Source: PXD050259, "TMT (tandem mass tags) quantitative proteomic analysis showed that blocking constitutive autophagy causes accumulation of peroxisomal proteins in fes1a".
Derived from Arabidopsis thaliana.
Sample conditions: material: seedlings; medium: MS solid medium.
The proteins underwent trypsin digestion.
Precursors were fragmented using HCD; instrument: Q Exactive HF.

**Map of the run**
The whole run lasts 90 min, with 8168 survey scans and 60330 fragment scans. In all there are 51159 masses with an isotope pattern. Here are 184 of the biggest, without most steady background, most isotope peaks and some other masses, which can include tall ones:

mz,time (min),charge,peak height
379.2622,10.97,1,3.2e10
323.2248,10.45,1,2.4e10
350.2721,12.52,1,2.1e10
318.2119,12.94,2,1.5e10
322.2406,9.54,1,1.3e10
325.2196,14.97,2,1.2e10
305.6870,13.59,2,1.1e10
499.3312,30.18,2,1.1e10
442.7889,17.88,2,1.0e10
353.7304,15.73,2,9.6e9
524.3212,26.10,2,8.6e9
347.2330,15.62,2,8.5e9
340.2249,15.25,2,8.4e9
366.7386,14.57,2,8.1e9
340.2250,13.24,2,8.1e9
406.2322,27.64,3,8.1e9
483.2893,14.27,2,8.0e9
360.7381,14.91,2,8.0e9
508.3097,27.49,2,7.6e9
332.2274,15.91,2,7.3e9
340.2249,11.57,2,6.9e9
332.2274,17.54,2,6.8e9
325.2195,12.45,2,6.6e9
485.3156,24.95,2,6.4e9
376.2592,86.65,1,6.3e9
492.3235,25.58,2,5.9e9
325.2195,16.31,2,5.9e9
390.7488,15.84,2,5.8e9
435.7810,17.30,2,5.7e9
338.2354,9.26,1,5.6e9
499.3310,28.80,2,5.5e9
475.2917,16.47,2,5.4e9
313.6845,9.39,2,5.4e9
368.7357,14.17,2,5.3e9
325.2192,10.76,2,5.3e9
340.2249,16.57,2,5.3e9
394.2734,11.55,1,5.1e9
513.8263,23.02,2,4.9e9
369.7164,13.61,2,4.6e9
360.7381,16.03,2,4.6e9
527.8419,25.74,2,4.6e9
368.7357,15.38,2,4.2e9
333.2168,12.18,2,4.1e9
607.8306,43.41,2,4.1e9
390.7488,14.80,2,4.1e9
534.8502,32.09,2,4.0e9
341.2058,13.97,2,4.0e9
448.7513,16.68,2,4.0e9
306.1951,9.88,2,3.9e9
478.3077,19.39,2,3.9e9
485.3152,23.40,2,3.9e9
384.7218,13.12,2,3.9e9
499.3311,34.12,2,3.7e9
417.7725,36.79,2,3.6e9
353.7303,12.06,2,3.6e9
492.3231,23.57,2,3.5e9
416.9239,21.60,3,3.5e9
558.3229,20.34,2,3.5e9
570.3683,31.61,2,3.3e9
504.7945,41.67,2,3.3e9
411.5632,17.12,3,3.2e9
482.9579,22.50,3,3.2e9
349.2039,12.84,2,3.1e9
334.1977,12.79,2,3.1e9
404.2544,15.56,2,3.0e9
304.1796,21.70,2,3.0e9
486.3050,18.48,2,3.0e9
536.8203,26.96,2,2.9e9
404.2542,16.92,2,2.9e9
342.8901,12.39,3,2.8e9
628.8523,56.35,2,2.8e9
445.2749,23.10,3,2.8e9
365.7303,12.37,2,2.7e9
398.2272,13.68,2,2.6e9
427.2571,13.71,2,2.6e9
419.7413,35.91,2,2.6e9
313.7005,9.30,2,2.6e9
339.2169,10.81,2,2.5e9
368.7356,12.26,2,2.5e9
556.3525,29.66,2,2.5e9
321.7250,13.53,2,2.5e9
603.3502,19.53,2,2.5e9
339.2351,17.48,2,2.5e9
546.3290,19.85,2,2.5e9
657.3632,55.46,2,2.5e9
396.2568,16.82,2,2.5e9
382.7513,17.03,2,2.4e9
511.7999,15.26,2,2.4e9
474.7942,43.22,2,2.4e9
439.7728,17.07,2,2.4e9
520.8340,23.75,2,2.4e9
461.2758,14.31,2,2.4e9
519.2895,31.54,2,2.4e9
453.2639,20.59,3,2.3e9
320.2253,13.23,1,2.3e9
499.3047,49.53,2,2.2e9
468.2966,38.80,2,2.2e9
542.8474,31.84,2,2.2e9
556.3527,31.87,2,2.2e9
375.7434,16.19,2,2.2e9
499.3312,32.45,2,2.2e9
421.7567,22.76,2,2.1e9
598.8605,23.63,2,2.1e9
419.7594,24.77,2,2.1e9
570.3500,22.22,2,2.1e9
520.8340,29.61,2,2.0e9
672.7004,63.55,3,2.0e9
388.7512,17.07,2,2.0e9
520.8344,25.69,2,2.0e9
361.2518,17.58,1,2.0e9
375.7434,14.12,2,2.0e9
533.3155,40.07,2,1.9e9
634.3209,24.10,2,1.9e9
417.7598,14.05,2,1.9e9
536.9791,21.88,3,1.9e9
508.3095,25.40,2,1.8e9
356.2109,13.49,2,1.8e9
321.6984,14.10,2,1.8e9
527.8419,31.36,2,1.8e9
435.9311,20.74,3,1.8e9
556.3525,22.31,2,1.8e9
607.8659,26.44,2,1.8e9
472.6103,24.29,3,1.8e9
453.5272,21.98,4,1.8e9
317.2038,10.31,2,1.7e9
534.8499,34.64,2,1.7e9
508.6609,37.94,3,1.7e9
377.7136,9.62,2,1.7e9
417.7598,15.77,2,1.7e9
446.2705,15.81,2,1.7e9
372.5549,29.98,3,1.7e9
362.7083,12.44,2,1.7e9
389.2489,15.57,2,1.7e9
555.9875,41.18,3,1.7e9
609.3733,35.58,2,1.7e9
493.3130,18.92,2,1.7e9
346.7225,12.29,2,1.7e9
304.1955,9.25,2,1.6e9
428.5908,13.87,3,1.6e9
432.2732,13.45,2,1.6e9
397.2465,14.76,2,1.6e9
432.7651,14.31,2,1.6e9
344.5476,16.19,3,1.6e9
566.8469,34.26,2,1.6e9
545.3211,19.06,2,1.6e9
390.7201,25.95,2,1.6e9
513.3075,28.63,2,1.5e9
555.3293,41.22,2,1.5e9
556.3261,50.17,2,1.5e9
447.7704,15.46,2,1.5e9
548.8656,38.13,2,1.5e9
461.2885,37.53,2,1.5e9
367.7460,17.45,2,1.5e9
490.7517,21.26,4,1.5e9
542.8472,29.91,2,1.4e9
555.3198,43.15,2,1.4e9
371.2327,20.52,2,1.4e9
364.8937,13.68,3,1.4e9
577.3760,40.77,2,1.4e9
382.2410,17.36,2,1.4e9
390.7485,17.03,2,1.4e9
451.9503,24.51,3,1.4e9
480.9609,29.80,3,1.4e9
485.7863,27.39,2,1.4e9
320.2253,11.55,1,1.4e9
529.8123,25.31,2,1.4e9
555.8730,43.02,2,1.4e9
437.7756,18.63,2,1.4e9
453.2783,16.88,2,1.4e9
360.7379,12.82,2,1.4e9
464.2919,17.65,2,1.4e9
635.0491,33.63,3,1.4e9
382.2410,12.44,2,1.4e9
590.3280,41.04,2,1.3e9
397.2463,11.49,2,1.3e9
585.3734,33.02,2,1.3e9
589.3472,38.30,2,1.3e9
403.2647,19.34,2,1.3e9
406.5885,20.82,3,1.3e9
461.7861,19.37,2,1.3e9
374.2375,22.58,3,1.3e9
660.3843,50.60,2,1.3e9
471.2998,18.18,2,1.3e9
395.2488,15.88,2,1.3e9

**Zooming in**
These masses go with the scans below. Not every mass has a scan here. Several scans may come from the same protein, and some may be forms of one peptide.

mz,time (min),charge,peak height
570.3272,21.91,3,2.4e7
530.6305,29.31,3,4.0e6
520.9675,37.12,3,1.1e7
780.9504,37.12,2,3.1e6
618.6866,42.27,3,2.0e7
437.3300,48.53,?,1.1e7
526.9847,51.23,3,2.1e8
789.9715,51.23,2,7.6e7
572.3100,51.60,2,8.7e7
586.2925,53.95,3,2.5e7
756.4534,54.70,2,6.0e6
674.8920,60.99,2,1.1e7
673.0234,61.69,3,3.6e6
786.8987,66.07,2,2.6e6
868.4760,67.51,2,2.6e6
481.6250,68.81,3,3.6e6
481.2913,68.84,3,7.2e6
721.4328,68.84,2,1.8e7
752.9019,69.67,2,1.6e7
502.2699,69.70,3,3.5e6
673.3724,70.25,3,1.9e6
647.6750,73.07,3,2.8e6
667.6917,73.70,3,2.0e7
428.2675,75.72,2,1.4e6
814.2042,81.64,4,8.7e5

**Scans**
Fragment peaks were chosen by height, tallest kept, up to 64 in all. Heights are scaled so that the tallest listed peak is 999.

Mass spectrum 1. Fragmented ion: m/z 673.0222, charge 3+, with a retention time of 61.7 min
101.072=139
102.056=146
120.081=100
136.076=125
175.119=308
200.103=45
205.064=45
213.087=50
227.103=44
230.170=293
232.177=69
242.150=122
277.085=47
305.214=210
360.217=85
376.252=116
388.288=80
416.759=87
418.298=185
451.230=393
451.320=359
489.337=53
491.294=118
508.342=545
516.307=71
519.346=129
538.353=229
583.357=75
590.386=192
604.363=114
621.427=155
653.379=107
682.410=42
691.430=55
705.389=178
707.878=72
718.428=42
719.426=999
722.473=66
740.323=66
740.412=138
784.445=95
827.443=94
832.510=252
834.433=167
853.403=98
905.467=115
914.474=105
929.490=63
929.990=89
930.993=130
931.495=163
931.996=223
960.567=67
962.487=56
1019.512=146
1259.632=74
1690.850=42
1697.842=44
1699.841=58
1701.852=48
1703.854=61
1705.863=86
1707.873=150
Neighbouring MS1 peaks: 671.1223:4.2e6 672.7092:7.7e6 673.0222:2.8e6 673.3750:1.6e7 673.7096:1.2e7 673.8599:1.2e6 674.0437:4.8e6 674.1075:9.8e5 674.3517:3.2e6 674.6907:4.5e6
What each peak is: 451.32 is y1; 508.34 is y2; 621.43 is y3; 722.47 is y4; 491.29 is b1; 705.39 is b3; 834.43 is b4; 905.47 is b5; 962.49 is b6; 1019.51 is b7; 102.06 is immonium E; 305.21 is tag ion
Match: (+304.21)-WVDEAGGM(+15.99)ETLGK(+304.21), near certain
Further peaks fit a co-eluting peptide: (+304.21)-ITAELQAASSSDSK(+304.21)/3 at m/z 672.71, with 519.35 is b2; 538.35 is y2; 590.39 is b3; 653.38 is y3; 719.43 is b4; 740.41 is y4; 827.44 is y5; 832.51 is b5; 914.47 is y6; 960.57 is b6

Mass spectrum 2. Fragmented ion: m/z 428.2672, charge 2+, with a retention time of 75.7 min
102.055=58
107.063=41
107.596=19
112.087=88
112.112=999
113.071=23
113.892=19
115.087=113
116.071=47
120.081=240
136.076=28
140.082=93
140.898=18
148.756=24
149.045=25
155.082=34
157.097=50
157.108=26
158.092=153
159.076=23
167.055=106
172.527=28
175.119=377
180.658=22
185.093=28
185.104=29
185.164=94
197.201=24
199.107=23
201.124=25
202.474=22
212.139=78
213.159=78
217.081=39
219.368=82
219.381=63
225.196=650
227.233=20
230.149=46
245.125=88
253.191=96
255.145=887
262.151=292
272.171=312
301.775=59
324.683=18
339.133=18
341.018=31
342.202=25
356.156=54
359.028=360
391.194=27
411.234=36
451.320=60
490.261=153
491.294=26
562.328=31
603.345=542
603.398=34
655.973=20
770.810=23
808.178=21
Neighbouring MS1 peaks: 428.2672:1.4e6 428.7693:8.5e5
What each peak is: none
Match: no reliable match

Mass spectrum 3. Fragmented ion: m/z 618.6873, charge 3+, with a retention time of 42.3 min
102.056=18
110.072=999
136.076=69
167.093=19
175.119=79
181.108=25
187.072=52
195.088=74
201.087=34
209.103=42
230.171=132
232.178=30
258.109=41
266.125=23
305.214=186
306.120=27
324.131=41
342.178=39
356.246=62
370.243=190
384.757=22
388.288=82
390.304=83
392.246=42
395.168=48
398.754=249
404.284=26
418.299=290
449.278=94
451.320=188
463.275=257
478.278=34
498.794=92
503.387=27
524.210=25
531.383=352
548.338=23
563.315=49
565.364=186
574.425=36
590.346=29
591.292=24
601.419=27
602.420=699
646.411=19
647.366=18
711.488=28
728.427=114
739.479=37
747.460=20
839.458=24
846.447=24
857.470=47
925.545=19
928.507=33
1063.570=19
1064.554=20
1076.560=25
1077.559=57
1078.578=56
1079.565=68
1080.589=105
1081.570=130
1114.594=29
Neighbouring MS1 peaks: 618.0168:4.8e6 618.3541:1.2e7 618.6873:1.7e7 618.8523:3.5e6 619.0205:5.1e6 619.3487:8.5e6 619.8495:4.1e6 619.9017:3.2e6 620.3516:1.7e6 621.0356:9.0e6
What each peak is: 451.32 is y1; 565.36 is y2; 728.43 is y3; 857.47 is y4; 928.51 is y5; 418.30 is b1; 531.38 is b2; 602.42 is b3; 739.48 is b4; 370.24 is b4^2; 398.75 is b5^2; 925.55 is b6; 463.28 is b6^2; 498.79 is b7^2; 563.32 is b8^2; 548.34 is y2-17; 839.46 is y4-18; 390.30 is a1; 503.39 is a2; 574.43 is a3; 711.49 is a4; 167.09 is int HG-28; 181.11 is int AH-28; 187.07 is int GE; 195.09 is int HG; 201.09 is int EA; 209.10 is int AH; 258.11 is int GEA; 266.13 is int AHG; 306.12 is int HGE-18; 324.13 is int HGE; 395.17 is int AHGE; 102.06 is immonium E; 110.07 is immonium H; 136.08 is immonium Y; 305.21 is tag ion
Match: (+304.21)-LIAHGEAEYNK(+304.21) selected as M+1, near certain

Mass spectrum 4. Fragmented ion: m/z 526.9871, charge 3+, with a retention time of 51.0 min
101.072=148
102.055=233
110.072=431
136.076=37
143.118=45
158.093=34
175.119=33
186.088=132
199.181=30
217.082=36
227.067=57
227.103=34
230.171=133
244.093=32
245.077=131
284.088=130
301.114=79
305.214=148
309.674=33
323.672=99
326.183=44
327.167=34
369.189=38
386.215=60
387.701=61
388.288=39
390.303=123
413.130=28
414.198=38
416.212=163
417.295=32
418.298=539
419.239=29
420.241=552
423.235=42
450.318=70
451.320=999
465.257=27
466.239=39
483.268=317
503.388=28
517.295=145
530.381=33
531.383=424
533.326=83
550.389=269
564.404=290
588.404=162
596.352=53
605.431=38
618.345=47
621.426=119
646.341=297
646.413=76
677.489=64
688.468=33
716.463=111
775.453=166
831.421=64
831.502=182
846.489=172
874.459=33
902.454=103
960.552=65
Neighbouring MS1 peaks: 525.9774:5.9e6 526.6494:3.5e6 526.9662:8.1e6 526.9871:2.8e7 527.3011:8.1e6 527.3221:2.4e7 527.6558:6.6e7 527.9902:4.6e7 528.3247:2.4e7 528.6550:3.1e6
What each peak is: 451.32 is y1; 564.40 is y2; 677.49 is y3; 420.24 is b1; 517.30 is b2; 646.34 is b3; 831.42 is b5; 902.45 is b6; 618.35 is a3; 874.46 is a6; 101.07 is immonium Q; 102.06 is immonium E; 305.21 is tag ion
Match: (+304.21)-DPEQGALLK(+304.21), very likely
Further peaks fit a co-eluting peptide: (+304.21)-DLLEAHIPPGGR/3 at m/z 526.97, with 175.12 is y1; 386.22 is y4; 483.27 is y5; 533.33 is b2; 596.35 is y6; 646.41 is b3; 775.45 is b4; 846.49 is b5

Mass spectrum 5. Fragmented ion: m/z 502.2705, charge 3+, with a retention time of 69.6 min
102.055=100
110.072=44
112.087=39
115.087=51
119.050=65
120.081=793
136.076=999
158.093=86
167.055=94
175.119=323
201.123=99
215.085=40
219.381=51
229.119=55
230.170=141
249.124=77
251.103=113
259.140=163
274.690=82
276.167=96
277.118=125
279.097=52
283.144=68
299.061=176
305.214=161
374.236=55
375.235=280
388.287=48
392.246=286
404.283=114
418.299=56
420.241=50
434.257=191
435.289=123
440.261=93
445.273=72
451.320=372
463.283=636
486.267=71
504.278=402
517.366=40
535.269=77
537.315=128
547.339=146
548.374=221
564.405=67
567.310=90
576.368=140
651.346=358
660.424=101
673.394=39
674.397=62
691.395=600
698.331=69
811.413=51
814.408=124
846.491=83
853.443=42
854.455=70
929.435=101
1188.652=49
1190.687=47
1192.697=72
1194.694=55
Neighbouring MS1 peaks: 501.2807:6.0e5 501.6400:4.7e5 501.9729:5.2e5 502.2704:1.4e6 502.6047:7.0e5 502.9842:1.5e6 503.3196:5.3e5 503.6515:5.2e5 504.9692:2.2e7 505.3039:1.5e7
What each peak is: 175.12 is y1; 276.17 is y2; 375.24 is y3; 504.28 is y4; 651.35 is y5; 814.41 is y6; 929.44 is y7; 392.25 is b1; 463.28 is b2; 576.37 is b3; 691.40 is b4; 854.46 is b5; 158.09 is y1-17; 259.14 is y2-17; 486.27 is y4-18; 445.27 is b2-18; 435.29 is a2; 548.37 is a3; 201.12 is int VT; 229.12 is int ID; 249.12 is int FE-28; 251.10 is int DY-28; 277.12 is int FE; 279.10 is int DY; 102.06 is immonium E; 112.09 is immonium R-17; 120.08 is immonium F; 136.08 is immonium Y; 305.21 is tag ion
Match: (+304.21)-SAIDYFEVTR, near certain

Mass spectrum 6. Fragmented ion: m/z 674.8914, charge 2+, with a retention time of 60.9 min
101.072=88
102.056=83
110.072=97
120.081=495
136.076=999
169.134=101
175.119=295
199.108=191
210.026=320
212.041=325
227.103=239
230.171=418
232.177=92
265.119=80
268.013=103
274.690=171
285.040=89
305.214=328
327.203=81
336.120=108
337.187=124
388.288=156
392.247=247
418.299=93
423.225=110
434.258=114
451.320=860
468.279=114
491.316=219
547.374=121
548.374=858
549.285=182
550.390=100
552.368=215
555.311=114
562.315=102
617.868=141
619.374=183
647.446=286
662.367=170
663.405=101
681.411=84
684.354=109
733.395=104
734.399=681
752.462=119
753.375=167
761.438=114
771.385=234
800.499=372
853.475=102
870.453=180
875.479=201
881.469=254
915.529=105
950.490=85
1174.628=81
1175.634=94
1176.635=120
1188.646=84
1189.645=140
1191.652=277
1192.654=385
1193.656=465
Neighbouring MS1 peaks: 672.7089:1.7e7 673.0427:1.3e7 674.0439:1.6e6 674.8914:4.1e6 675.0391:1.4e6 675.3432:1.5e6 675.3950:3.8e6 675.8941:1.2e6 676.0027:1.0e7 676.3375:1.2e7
What each peak is: 175.12 is y1; 800.50 is y7; 915.53 is y8; 434.26 is b1; 549.29 is b2; 662.37 is b3; 761.44 is b4; 875.48 is b5; 102.06 is immonium E; 305.21 is tag ion
Match: (+304.21)-EDIVNIVSR, very likely
Further peaks fit a co-eluting peptide: (+304.21)-SYESVYGDAVPVK(+304.21)/3 at m/z 674.71, with 451.32 is y1; 550.39 is y2; 555.31 is b2; 647.45 is y3; 684.35 is b3; 771.39 is b4; 870.45 is b5

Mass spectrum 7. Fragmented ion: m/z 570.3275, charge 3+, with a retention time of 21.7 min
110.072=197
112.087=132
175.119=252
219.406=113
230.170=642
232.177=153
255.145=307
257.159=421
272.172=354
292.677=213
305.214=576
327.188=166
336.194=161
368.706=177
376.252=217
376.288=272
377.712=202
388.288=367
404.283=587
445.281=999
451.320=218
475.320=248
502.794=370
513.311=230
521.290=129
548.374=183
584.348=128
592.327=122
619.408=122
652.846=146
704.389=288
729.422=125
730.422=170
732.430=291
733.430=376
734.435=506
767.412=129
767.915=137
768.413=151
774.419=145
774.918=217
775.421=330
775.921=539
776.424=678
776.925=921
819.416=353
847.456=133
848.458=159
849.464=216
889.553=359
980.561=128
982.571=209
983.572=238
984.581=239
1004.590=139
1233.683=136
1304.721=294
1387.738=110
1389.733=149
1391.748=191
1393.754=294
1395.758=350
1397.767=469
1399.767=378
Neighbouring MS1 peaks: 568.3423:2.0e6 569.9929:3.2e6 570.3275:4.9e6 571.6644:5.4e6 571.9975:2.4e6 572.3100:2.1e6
What each peak is: 175.12 is y1; 272.17 is y2; 889.55 is y6; 445.28 is y6^2; 502.79 is y7^2; 652.85 is y10^2; 404.28 is b1; 475.32 is b2; 704.39 is b4; 819.42 is b5; 255.15 is y2-17; 376.29 is a1; 112.09 is immonium R-17; 305.21 is tag ion
Match: (+304.21)-VANDDGGAK(+304.21)PR selected as M+1, near certain

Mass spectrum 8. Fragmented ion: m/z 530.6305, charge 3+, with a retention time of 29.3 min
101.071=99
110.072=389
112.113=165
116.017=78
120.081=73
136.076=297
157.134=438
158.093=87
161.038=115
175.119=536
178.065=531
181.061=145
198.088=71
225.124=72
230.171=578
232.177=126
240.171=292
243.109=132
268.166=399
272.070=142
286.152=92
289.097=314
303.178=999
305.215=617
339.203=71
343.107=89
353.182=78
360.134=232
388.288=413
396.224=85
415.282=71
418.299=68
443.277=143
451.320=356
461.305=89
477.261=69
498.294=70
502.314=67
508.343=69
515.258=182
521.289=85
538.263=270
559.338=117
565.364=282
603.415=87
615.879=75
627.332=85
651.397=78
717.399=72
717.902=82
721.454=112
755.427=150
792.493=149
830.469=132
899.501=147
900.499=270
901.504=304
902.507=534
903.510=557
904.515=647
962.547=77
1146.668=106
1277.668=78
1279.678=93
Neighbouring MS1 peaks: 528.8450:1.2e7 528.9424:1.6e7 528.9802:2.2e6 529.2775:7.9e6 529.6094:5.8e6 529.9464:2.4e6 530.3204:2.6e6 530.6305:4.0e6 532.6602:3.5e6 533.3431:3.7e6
What each peak is: 175.12 is y1; 303.18 is y2; 515.26 is y4; 559.34 is y7^2; 615.88 is y8^2; 651.40 is y9^2; 289.10 is b2; 360.13 is b3; 158.09 is y1-17; 286.15 is y2-17; 272.07 is b2-17; 343.11 is b3-17; 603.42 is int GLK(+304.21); 101.07 is immonium Q; 305.22 is tag ion
Match: C(+57.02)QALGLK(+304.21)PDQR, near certain

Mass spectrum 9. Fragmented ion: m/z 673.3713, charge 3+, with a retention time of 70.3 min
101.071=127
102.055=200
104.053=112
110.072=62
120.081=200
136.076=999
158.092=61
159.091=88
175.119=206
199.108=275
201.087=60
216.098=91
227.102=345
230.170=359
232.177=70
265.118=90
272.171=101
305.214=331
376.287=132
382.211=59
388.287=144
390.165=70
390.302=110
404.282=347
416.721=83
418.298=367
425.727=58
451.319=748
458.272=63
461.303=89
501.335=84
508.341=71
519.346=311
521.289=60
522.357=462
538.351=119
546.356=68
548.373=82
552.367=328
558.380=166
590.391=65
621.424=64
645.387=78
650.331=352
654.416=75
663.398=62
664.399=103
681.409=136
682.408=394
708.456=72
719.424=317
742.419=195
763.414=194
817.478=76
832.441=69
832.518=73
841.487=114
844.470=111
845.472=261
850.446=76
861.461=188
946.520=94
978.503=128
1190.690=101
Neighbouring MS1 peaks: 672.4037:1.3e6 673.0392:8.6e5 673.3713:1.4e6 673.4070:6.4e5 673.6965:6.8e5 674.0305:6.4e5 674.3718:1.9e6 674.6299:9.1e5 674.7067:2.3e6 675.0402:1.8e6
What each peak is: 451.32 is y1; 522.36 is y2; 621.42 is y3; 708.46 is y4; 521.29 is b2; 650.33 is b3; 763.41 is b4; 850.45 is b5; 978.50 is b6; 832.44 is b5-18; 101.07 is immonium Q; 102.06 is immonium E; 104.05 is immonium M; 305.21 is tag ion
Match: (+304.21)-SEELSQMAESVAK(+304.21) selected as M+1, very likely

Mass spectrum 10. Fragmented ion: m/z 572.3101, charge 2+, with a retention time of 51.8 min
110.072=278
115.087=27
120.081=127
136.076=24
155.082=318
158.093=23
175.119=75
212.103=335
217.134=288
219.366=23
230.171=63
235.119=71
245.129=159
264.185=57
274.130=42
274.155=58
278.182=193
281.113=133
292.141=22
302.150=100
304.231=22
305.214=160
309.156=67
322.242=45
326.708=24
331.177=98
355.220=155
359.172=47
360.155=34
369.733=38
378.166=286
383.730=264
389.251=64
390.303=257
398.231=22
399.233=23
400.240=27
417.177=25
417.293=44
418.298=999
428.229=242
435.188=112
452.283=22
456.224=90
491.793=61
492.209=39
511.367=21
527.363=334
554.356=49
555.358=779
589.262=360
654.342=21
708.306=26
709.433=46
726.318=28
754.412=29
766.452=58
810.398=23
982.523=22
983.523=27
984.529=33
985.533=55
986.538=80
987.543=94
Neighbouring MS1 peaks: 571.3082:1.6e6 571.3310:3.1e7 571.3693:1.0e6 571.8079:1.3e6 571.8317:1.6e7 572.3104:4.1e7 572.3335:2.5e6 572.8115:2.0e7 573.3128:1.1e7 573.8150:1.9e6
What each peak is: 281.11 is y2; 378.17 is y3; 435.19 is y4; 492.21 is y5; 589.26 is y6; 726.32 is y7; 418.30 is b1; 555.36 is b2; 709.43 is b4; 355.22 is b4^2; 766.45 is b5; 383.73 is b5^2; 360.16 is y3-18; 417.18 is y4-18; 708.31 is y7-18; 390.30 is a1; 527.36 is a2; 155.08 is int PG; 212.10 is int PGG; 217.13 is int PF-28; 235.12 is int HP; 245.13 is int PF; 292.14 is int HPG; 302.15 is int GPF; 309.16 is int PGGP; 359.17 is int GGPF; 456.22 is int PGGPF; 110.07 is immonium H; 120.08 is immonium F; 305.21 is tag ion
Match: (+304.21)-LHPGGPFD, near certain

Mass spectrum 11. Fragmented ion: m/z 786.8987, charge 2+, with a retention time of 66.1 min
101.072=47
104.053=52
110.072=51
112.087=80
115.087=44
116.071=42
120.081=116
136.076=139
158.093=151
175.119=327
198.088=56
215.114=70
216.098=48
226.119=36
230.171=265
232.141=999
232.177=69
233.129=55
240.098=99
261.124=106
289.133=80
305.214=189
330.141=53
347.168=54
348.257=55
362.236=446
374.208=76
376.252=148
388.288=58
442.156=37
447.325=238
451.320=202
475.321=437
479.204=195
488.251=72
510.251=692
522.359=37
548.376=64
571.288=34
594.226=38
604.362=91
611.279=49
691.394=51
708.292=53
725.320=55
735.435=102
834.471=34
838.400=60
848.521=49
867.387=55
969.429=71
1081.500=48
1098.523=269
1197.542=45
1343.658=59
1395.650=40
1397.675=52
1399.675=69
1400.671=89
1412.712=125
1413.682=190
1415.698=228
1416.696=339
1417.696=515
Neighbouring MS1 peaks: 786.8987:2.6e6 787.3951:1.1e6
What each peak is: 175.12 is y1; 510.25 is y4; 969.43 is y8; 1197.54 is y10; 376.25 is b1; 475.32 is b2; 604.36 is b3; 834.47 is b5; 158.09 is y1-17; 289.13 is y2-17; 348.26 is a1; 447.33 is a2; 104.05 is immonium M; 112.09 is immonium R-17; 120.08 is immonium F; 305.21 is tag ion
Match: (+304.21)-AVEMVNDGFMR, near certain
Further peaks fit a co-eluting peptide: (+304.21)-GIPYLNTYDGR/2 at m/z 786.92, with 232.14 is y2; 347.17 is y3; 611.28 is y5; 725.32 is y6; 735.44 is b4; 848.52 is b5; 1098.52 is y9

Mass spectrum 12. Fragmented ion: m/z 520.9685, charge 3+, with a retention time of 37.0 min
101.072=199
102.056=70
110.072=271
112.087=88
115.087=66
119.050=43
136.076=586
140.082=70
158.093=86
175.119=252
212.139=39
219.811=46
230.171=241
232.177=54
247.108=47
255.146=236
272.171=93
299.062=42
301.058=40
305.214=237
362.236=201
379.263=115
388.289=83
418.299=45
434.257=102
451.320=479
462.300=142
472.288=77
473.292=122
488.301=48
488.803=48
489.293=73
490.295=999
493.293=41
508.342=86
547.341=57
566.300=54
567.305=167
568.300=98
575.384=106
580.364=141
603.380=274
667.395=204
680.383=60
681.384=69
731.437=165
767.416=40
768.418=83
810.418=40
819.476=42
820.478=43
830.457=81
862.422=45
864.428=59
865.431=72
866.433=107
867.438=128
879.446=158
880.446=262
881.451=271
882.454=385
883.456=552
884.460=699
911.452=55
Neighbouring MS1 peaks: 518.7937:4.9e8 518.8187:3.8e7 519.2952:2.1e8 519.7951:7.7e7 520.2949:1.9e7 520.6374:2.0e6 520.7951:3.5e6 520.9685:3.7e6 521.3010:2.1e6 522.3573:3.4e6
What each peak is: 451.32 is y1; 580.36 is y2; 667.40 is y3; 830.46 is y4; 362.24 is b1; 490.30 is b2; 603.38 is b3; 731.44 is b4; 472.29 is b2-18; 462.30 is a2; 575.38 is a3; 101.07 is immonium Q; 102.06 is immonium E; 136.08 is immonium Y; 305.21 is tag ion
Match: (+304.21)-GQIQYSEK(+304.21), near certain

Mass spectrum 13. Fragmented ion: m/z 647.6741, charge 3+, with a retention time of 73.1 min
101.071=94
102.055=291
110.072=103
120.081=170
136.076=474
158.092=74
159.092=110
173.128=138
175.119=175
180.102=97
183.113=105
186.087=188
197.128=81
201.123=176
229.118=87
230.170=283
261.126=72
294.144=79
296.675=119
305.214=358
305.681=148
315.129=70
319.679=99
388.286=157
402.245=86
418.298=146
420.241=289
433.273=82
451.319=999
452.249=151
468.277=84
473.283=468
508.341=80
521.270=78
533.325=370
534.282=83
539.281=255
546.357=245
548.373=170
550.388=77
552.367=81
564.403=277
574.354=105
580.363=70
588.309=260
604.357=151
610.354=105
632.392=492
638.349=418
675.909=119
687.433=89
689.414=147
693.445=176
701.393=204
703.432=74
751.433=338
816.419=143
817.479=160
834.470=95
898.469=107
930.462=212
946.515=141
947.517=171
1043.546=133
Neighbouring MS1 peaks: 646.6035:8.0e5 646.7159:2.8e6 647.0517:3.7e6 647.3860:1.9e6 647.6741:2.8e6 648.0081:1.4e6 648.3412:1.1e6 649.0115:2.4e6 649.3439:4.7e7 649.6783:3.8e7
What each peak is: 175.12 is y1; 402.25 is y4; 473.28 is y5; 588.31 is y6; 701.39 is y7; 816.42 is y8; 930.46 is y9; 1043.55 is y10; 452.25 is b1; 539.28 is b2; 638.35 is b3; 751.43 is b4; 898.47 is b5; 158.09 is y1-17; 521.27 is b2-18; 574.35 is b3-64; 687.43 is b4-64; 834.47 is b5-64; 610.35 is a3; 305.21 is tag ion
Match: (+304.21)-M(+15.99)SVLM(+15.99)INDIDAGLGR, near certain

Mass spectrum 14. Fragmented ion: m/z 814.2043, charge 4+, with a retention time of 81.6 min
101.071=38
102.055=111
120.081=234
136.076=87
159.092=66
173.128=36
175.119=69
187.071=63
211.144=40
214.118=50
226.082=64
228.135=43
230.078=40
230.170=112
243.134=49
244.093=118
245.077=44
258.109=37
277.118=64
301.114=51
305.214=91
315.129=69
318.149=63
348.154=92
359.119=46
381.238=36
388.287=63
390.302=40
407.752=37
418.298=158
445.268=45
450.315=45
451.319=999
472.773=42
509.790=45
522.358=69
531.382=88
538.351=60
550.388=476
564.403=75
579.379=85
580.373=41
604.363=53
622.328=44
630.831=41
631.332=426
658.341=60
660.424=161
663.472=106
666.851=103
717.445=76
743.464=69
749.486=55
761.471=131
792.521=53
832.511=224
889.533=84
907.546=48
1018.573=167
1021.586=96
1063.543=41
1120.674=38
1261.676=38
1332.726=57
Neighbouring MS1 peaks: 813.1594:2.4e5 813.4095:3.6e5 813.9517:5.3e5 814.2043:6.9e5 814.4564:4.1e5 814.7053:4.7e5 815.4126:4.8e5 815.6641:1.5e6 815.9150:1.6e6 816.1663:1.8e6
What each peak is: 451.32 is y1; 550.39 is y2; 663.47 is y3; 792.52 is y4; 907.55 is y5; 1021.59 is y6; 418.30 is b1; 531.38 is b2; 660.42 is b3; 761.47 is b4; 832.51 is b5; 889.53 is b6; 1018.57 is b7; 445.27 is y5-18^2; 743.46 is b4-18; 390.30 is a1; 187.07 is int GE; 214.12 is int NV; 226.08 is int EN-18; 228.14 is int LN; 230.08 is int ND; 243.13 is int IE; 244.09 is int EN; 245.08 is int DE; 258.11 is int AGE; 277.12 is int FE; 301.11 is int GEN; 315.13 is int NEA; 348.15 is int FEA; 359.12 is int NDE; 102.06 is immonium E; 120.08 is immonium F; 305.21 is tag ion
Match: (+304.21)-IIETAGENEALLFEALNVNDELVK(+304.21) selected as M+1, very likely

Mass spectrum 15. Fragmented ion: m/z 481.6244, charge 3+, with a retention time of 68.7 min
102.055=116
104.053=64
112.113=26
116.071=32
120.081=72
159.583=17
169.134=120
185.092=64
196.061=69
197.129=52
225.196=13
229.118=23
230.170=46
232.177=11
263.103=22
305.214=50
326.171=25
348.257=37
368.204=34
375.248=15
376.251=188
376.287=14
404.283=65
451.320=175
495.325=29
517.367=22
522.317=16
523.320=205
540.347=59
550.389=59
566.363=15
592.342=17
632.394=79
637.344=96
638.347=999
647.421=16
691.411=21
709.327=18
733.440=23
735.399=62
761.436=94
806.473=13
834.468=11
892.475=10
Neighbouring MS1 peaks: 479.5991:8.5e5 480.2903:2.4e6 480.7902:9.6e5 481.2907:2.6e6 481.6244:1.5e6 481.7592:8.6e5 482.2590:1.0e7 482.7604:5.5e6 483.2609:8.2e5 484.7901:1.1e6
What each peak is: 451.32 is y1; 550.39 is y2; 404.28 is b1; 517.37 is b2; 632.39 is b3; 761.44 is b4; 892.48 is b5; 376.29 is a1; 733.44 is a4; 102.06 is immonium E; 104.05 is immonium M; 305.21 is tag ion
Match: (+304.21)-VLDEMVK(+304.21) selected as M+1, near certain

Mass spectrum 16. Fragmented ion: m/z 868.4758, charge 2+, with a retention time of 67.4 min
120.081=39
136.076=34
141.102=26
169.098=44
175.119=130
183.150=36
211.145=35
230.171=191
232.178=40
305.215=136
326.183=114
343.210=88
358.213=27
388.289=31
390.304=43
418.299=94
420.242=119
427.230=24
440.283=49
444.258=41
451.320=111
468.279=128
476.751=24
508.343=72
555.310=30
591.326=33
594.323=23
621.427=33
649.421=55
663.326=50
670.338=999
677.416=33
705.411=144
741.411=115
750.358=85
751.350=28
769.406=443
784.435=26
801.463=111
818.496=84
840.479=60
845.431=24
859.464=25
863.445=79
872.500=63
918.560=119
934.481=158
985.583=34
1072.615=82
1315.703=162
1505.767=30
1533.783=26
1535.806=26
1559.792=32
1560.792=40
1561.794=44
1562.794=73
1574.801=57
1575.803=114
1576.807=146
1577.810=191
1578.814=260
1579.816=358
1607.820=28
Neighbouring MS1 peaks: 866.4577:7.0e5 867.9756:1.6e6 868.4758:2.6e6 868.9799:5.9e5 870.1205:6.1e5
What each peak is: 175.12 is y1; 343.21 is y3; 444.26 is y4; 591.33 is y5; 801.46 is y7; 872.50 is y8; 985.58 is y9; 1072.62 is y10; 1315.70 is y12; 420.24 is b1; 663.33 is b3; 750.36 is b4; 863.45 is b5; 934.48 is b6; 326.18 is y3-17; 427.23 is y4-17; 784.44 is y7-17; 845.43 is b5-18; 859.46 is precursor-17^2; 358.21 is int PIF; 120.08 is immonium F; 305.22 is tag ion
Match: (+304.21)-DNESLAPIFTPAR selected as M+1, near certain

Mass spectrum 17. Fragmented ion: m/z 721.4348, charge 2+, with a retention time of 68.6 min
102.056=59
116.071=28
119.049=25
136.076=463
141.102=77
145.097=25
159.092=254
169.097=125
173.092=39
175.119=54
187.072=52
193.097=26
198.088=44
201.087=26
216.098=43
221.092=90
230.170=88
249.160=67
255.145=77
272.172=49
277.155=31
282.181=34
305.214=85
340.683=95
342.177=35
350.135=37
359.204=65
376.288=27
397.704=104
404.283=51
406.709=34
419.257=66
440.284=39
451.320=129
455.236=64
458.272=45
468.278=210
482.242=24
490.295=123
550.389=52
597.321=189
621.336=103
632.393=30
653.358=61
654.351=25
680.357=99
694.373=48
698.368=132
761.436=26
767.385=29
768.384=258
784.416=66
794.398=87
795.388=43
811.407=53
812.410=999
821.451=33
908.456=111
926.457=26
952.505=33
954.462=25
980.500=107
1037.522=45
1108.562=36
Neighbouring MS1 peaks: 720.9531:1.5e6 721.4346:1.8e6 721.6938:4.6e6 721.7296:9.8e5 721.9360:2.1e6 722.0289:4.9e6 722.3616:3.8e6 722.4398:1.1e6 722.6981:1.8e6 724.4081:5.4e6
What each peak is: 451.32 is y1; 550.39 is y2; 404.28 is b1; 632.39 is b3; 761.44 is b4; 376.29 is a1; 102.06 is immonium E; 305.21 is tag ion
Match: (+304.21)-VLDEMVK(+304.21), very likely

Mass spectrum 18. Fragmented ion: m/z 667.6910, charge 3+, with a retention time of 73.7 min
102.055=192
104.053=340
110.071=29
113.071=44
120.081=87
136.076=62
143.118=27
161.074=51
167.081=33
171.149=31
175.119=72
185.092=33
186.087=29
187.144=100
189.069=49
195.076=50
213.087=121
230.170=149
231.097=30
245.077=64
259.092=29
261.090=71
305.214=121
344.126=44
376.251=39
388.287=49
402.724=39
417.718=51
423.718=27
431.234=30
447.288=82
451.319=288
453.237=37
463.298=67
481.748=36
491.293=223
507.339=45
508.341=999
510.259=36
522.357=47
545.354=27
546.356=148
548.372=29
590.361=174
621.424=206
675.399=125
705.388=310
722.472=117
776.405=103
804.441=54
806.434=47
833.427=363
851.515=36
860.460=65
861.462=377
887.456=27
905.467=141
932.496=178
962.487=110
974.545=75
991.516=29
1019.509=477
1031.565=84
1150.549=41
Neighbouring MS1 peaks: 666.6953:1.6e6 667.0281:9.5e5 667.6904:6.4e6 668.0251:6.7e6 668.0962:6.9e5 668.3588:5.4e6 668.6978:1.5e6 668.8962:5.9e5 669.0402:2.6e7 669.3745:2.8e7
Relative to scan 1, the neutral mass is about 15.99 Da lighter. Shared peaks include scan 1's b3, b5, b6, b7, y1, y2, y3 and y4.
What each peak is: 451.32 is y1; 508.34 is y2; 621.42 is y3; 722.47 is y4; 851.52 is y5; 491.29 is b1; 590.36 is b2; 705.39 is b3; 905.47 is b5; 962.49 is b6; 1019.51 is b7; 1150.55 is b8; 887.46 is b5-18; 463.30 is a1; 991.52 is a7; 161.07 is int GM-28; 186.09 is int AGG; 189.07 is int GM; 213.09 is int ET-18; 231.10 is int ET; 245.08 is int DE; 261.09 is int ME; 102.06 is immonium E; 104.05 is immonium M; 305.21 is tag ion
Match: (+304.21)-WVDEAGGMETLGK(+304.21), near certain

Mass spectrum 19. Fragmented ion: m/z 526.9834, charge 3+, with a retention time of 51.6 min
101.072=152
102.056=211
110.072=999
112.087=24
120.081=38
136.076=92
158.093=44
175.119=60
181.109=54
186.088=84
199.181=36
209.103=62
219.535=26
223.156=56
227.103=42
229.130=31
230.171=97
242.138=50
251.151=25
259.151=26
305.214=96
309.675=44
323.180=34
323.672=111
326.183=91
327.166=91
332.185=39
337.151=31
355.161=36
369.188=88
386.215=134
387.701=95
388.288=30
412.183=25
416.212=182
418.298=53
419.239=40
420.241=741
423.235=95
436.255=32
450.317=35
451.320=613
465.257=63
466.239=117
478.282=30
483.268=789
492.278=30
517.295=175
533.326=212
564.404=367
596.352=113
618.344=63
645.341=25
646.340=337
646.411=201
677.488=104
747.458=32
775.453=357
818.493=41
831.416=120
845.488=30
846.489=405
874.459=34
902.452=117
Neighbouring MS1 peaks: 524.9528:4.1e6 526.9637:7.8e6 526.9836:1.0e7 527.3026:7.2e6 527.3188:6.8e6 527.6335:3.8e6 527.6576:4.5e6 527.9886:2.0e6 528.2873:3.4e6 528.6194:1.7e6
Same precursor as scan 4. Recurring here: that scan's b1, b2, b3, b5, b6, y1, y2 and y3.
What each peak is: 451.32 is y1; 564.40 is y2; 677.49 is y3; 420.24 is b1; 517.30 is b2; 646.34 is b3; 831.42 is b5; 902.45 is b6; 618.34 is a3; 874.46 is a6; 337.15 is int PEQ-18; 355.16 is int PEQ; 412.18 is int PEQG; 101.07 is immonium Q; 102.06 is immonium E; 305.21 is tag ion
Match: (+304.21)-DPEQGALLK(+304.21), near certain
Further peaks fit a co-eluting peptide: (+304.21)-DLLEAHIPPGGR/3 at m/z 526.97, with 175.12 is y1; 386.22 is y4; 483.27 is y5; 533.33 is b2; 596.35 is y6; 646.41 is b3; 775.45 is b4; 846.49 is b5

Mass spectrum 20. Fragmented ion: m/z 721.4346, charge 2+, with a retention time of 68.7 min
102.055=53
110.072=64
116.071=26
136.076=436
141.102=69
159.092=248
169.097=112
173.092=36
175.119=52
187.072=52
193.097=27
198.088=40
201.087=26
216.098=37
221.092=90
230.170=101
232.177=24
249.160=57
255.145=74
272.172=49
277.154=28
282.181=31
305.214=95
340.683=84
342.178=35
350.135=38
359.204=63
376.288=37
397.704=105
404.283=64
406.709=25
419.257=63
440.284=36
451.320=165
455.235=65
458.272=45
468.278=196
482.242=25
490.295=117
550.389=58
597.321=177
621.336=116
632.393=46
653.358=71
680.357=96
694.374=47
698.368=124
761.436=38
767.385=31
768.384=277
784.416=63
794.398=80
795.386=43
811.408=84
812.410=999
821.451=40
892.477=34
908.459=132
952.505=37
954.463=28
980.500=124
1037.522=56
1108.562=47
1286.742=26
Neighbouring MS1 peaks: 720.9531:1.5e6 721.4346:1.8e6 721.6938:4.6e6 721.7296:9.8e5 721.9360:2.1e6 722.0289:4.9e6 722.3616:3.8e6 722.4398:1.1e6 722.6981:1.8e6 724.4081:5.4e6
The same precursor as scan 17 and at about the same time. Recurring here: that scan's b1, b3, b4, y1 and y2.
What each peak is: 451.32 is y1; 550.39 is y2; 404.28 is b1; 632.39 is b3; 761.44 is b4; 892.48 is b5; 376.29 is a1; 102.06 is immonium E; 305.21 is tag ion
Match: (+304.21)-VLDEMVK(+304.21), very likely

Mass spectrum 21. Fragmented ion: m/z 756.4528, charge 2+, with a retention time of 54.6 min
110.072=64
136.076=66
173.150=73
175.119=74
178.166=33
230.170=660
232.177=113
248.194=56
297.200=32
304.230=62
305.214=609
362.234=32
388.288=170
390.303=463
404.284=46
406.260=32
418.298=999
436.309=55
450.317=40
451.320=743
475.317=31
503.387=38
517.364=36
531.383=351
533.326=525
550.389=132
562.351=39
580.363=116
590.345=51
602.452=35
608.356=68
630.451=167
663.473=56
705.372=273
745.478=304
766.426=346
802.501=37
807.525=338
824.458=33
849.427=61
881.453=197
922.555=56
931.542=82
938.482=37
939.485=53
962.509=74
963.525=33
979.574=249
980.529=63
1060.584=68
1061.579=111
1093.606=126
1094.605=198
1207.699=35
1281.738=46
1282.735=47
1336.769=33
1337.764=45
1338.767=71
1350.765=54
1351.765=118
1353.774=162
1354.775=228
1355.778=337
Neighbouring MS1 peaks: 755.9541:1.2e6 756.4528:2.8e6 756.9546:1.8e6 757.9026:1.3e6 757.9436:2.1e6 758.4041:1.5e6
What each peak is: 451.32 is y1; 580.36 is y2; 766.43 is y4; 881.45 is y5; 980.53 is y6; 1093.61 is y7; 418.30 is b1; 531.38 is b2; 630.45 is b3; 745.48 is b4; 802.50 is b5; 931.54 is b6; 1060.58 is b7; 562.35 is y2-18; 962.51 is y6-18; 390.30 is a1; 503.39 is a2; 602.45 is a3; 305.21 is tag ion; 1061.58 is b7+i; 1094.61 is y7+i
Match: (+304.21)-ILVDGEEK(+304.21) selected as M+1, very likely

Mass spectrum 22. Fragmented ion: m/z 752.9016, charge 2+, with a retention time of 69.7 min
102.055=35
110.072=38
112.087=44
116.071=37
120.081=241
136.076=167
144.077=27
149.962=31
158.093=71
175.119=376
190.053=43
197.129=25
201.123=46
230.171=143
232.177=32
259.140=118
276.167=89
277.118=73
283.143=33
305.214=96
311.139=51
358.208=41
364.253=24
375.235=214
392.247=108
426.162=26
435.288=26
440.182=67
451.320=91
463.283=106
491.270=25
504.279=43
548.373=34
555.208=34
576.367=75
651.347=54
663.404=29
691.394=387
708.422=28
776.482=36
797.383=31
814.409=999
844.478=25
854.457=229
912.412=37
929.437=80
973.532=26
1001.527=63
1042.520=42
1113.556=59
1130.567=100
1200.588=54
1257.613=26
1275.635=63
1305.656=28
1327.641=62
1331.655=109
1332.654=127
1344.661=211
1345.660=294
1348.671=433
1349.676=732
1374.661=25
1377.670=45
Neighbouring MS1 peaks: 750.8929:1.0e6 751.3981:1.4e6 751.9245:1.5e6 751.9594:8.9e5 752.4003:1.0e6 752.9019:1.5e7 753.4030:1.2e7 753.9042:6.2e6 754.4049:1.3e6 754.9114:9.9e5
The same neutral mass as scan 5, in a different charge state and at about the same time. The peaks in common include that scan's b5, y1, y2, y3, y4, y5, y6 and y7.
What each peak is: 175.12 is y1; 276.17 is y2; 375.24 is y3; 504.28 is y4; 651.35 is y5; 814.41 is y6; 929.44 is y7; 1042.52 is y8; 1113.56 is y9; 392.25 is b1; 463.28 is b2; 576.37 is b3; 691.39 is b4; 854.46 is b5; 1001.53 is b6; 1130.57 is b7; 158.09 is y1-17; 259.14 is y2-17; 358.21 is y3-17; 797.38 is y6-17; 912.41 is y7-17; 364.25 is a1; 435.29 is a2; 548.37 is a3; 663.40 is a4; 973.53 is a6; 201.12 is int VT; 277.12 is int FE; 283.14 is int YF-28; 311.14 is int YF; 426.16 is int DYF; 440.18 is int YFE; 555.21 is int DYFE; 102.06 is immonium E; 112.09 is immonium R-17; 120.08 is immonium F; 136.08 is immonium Y; 305.21 is tag ion
Match: (+304.21)-SAIDYFEVTR, near certain

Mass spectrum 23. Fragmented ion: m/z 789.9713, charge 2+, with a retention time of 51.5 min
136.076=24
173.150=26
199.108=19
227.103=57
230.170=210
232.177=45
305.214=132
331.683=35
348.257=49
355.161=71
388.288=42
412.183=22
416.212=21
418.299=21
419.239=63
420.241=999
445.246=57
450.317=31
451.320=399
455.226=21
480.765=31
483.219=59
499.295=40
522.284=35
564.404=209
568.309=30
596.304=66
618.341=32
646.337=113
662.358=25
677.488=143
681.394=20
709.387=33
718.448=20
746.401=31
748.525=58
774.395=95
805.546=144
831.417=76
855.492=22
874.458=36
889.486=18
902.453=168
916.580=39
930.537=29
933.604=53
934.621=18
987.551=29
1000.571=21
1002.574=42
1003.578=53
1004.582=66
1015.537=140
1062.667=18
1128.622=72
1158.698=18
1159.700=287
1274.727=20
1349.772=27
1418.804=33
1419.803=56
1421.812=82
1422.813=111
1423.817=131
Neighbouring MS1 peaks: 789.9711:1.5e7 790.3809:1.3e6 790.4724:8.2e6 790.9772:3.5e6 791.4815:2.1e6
Same neutral mass as scan 19, in a different charge state and at about the same time. Recurring here: scan 19's b1, b3, b5, b6, y1, y2 and y3.
What each peak is: 451.32 is y1; 564.40 is y2; 677.49 is y3; 748.53 is y4; 805.55 is y5; 933.60 is y6; 1159.70 is y8; 420.24 is b1; 646.34 is b3; 774.40 is b4; 831.42 is b5; 902.45 is b6; 1015.54 is b7; 1128.62 is b8; 916.58 is y6-17; 618.34 is a3; 746.40 is a4; 874.46 is a6; 199.11 is int PE-28; 227.10 is int PE; 355.16 is int PEQ; 412.18 is int PEQG; 483.22 is int PEQGA; 596.30 is int PEQGAL; 305.21 is tag ion
Match: (+304.21)-DPEQGALLK(+304.21), near certain

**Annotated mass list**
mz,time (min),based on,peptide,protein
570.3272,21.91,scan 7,(+304.21)-VANDDGGAK(+304.21)PR selected as M+1,"Ribulose bisphosphate carboxylase/oxygenase activase, chloroplastic (A0A5S9WTY3)"
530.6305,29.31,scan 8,C(+57.02)QALGLK(+304.21)PDQR,FACT
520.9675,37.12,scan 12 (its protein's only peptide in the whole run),(+304.21)-GQIQYSEK(+304.21),CKS1 (rests on one peptide)
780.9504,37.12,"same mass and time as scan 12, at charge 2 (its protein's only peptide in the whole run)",(+304.21)-GQIQYSEK(+304.21),CKS1 (rests on one peptide)
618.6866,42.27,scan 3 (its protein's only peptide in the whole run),(+304.21)-LIAHGEAEYNK(+304.21) selected as M+1,CIB22 (rests on one peptide)
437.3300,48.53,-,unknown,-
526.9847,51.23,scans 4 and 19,(+304.21)-DPEQGALLK(+304.21),LHCB5
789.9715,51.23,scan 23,(+304.21)-DPEQGALLK(+304.21),LHCB5
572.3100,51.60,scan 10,(+304.21)-LHPGGPFD,LHCB5
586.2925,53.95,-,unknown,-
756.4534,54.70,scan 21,(+304.21)-ILVDGEEK(+304.21) selected as M+1,-
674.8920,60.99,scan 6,(+304.21)-EDIVNIVSR,"Ribulose bisphosphate carboxylase/oxygenase activase, chloroplastic (A0A5S9WTY3)"
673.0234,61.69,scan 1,(+304.21)-WVDEAGGM(+15.99)ETLGK(+304.21),"Ribulose bisphosphate carboxylase/oxygenase activase, chloroplastic (A0A5S9WTY3)"
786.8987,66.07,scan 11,(+304.21)-AVEMVNDGFMR,FACT
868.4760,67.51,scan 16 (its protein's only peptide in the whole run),(+304.21)-DNESLAPIFTPAR selected as M+1,TOL1 (rests on one peptide)
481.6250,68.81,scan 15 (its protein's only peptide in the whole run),(+304.21)-VLDEMVK(+304.21) selected as M+1,TOL1 (rests on one peptide)
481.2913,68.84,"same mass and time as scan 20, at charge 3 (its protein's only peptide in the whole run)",(+304.21)-VLDEMVK(+304.21),TOL1 (rests on one peptide)
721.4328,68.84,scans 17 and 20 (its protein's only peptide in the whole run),(+304.21)-VLDEMVK(+304.21),TOL1 (rests on one peptide)
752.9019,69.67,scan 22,(+304.21)-SAIDYFEVTR,FACT (or a close relative)
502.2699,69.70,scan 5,(+304.21)-SAIDYFEVTR,FACT (or a close relative)
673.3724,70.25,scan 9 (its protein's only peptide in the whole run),(+304.21)-SEELSQMAESVAK(+304.21) selected as M+1,FPP1 (rests on one peptide)
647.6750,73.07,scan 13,(+304.21)-M(+15.99)SVLM(+15.99)INDIDAGLGR,"Ribulose bisphosphate carboxylase/oxygenase activase, chloroplastic (A0A5S9WTY3)"
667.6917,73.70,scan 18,(+304.21)-WVDEAGGMETLGK(+304.21),"Ribulose bisphosphate carboxylase/oxygenase activase, chloroplastic (A0A5S9WTY3)"
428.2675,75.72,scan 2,unknown,-
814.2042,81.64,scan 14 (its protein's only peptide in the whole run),(+304.21)-IIETAGENEALLFEALNVNDELVK(+304.21) selected as M+1,TOL1 (rests on one peptide)

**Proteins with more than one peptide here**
- Scans 1, 6, 7, 13 and 18: 4 peptides of Ribulose bisphosphate carboxylase/oxygenase activase, chloroplastic (At1g73110, A0A5S9WTY3). These scans cover residues 51-61, 229-243, 317-325 and 367-379 of its 432 residues.
- Scans 4, 10, 19 and 23: 2 peptides of Chlorophyll a-b binding protein CP26, chloroplastic (LHCB5, Q9XF89). These scans cover residues 200-207 and 214-222 of its 280 residues.
- Scans 5, 8, 11 and 22: 3 peptides of Fatty alcohol:caffeoyl-CoA acyltransferase (FACT, Q9FFQ7). These scans cover residues 268-278 and 331-351 of its 426 residues. 1 of the peptides could also come from a close relative.
- Scans 14, 15, 16, 17 and 20: 3 peptides of TOM1-like protein 1 (TOL1, Q9LFL3). These scans cover residues 127-133, 186-198 and 282-305 of its 407 residues.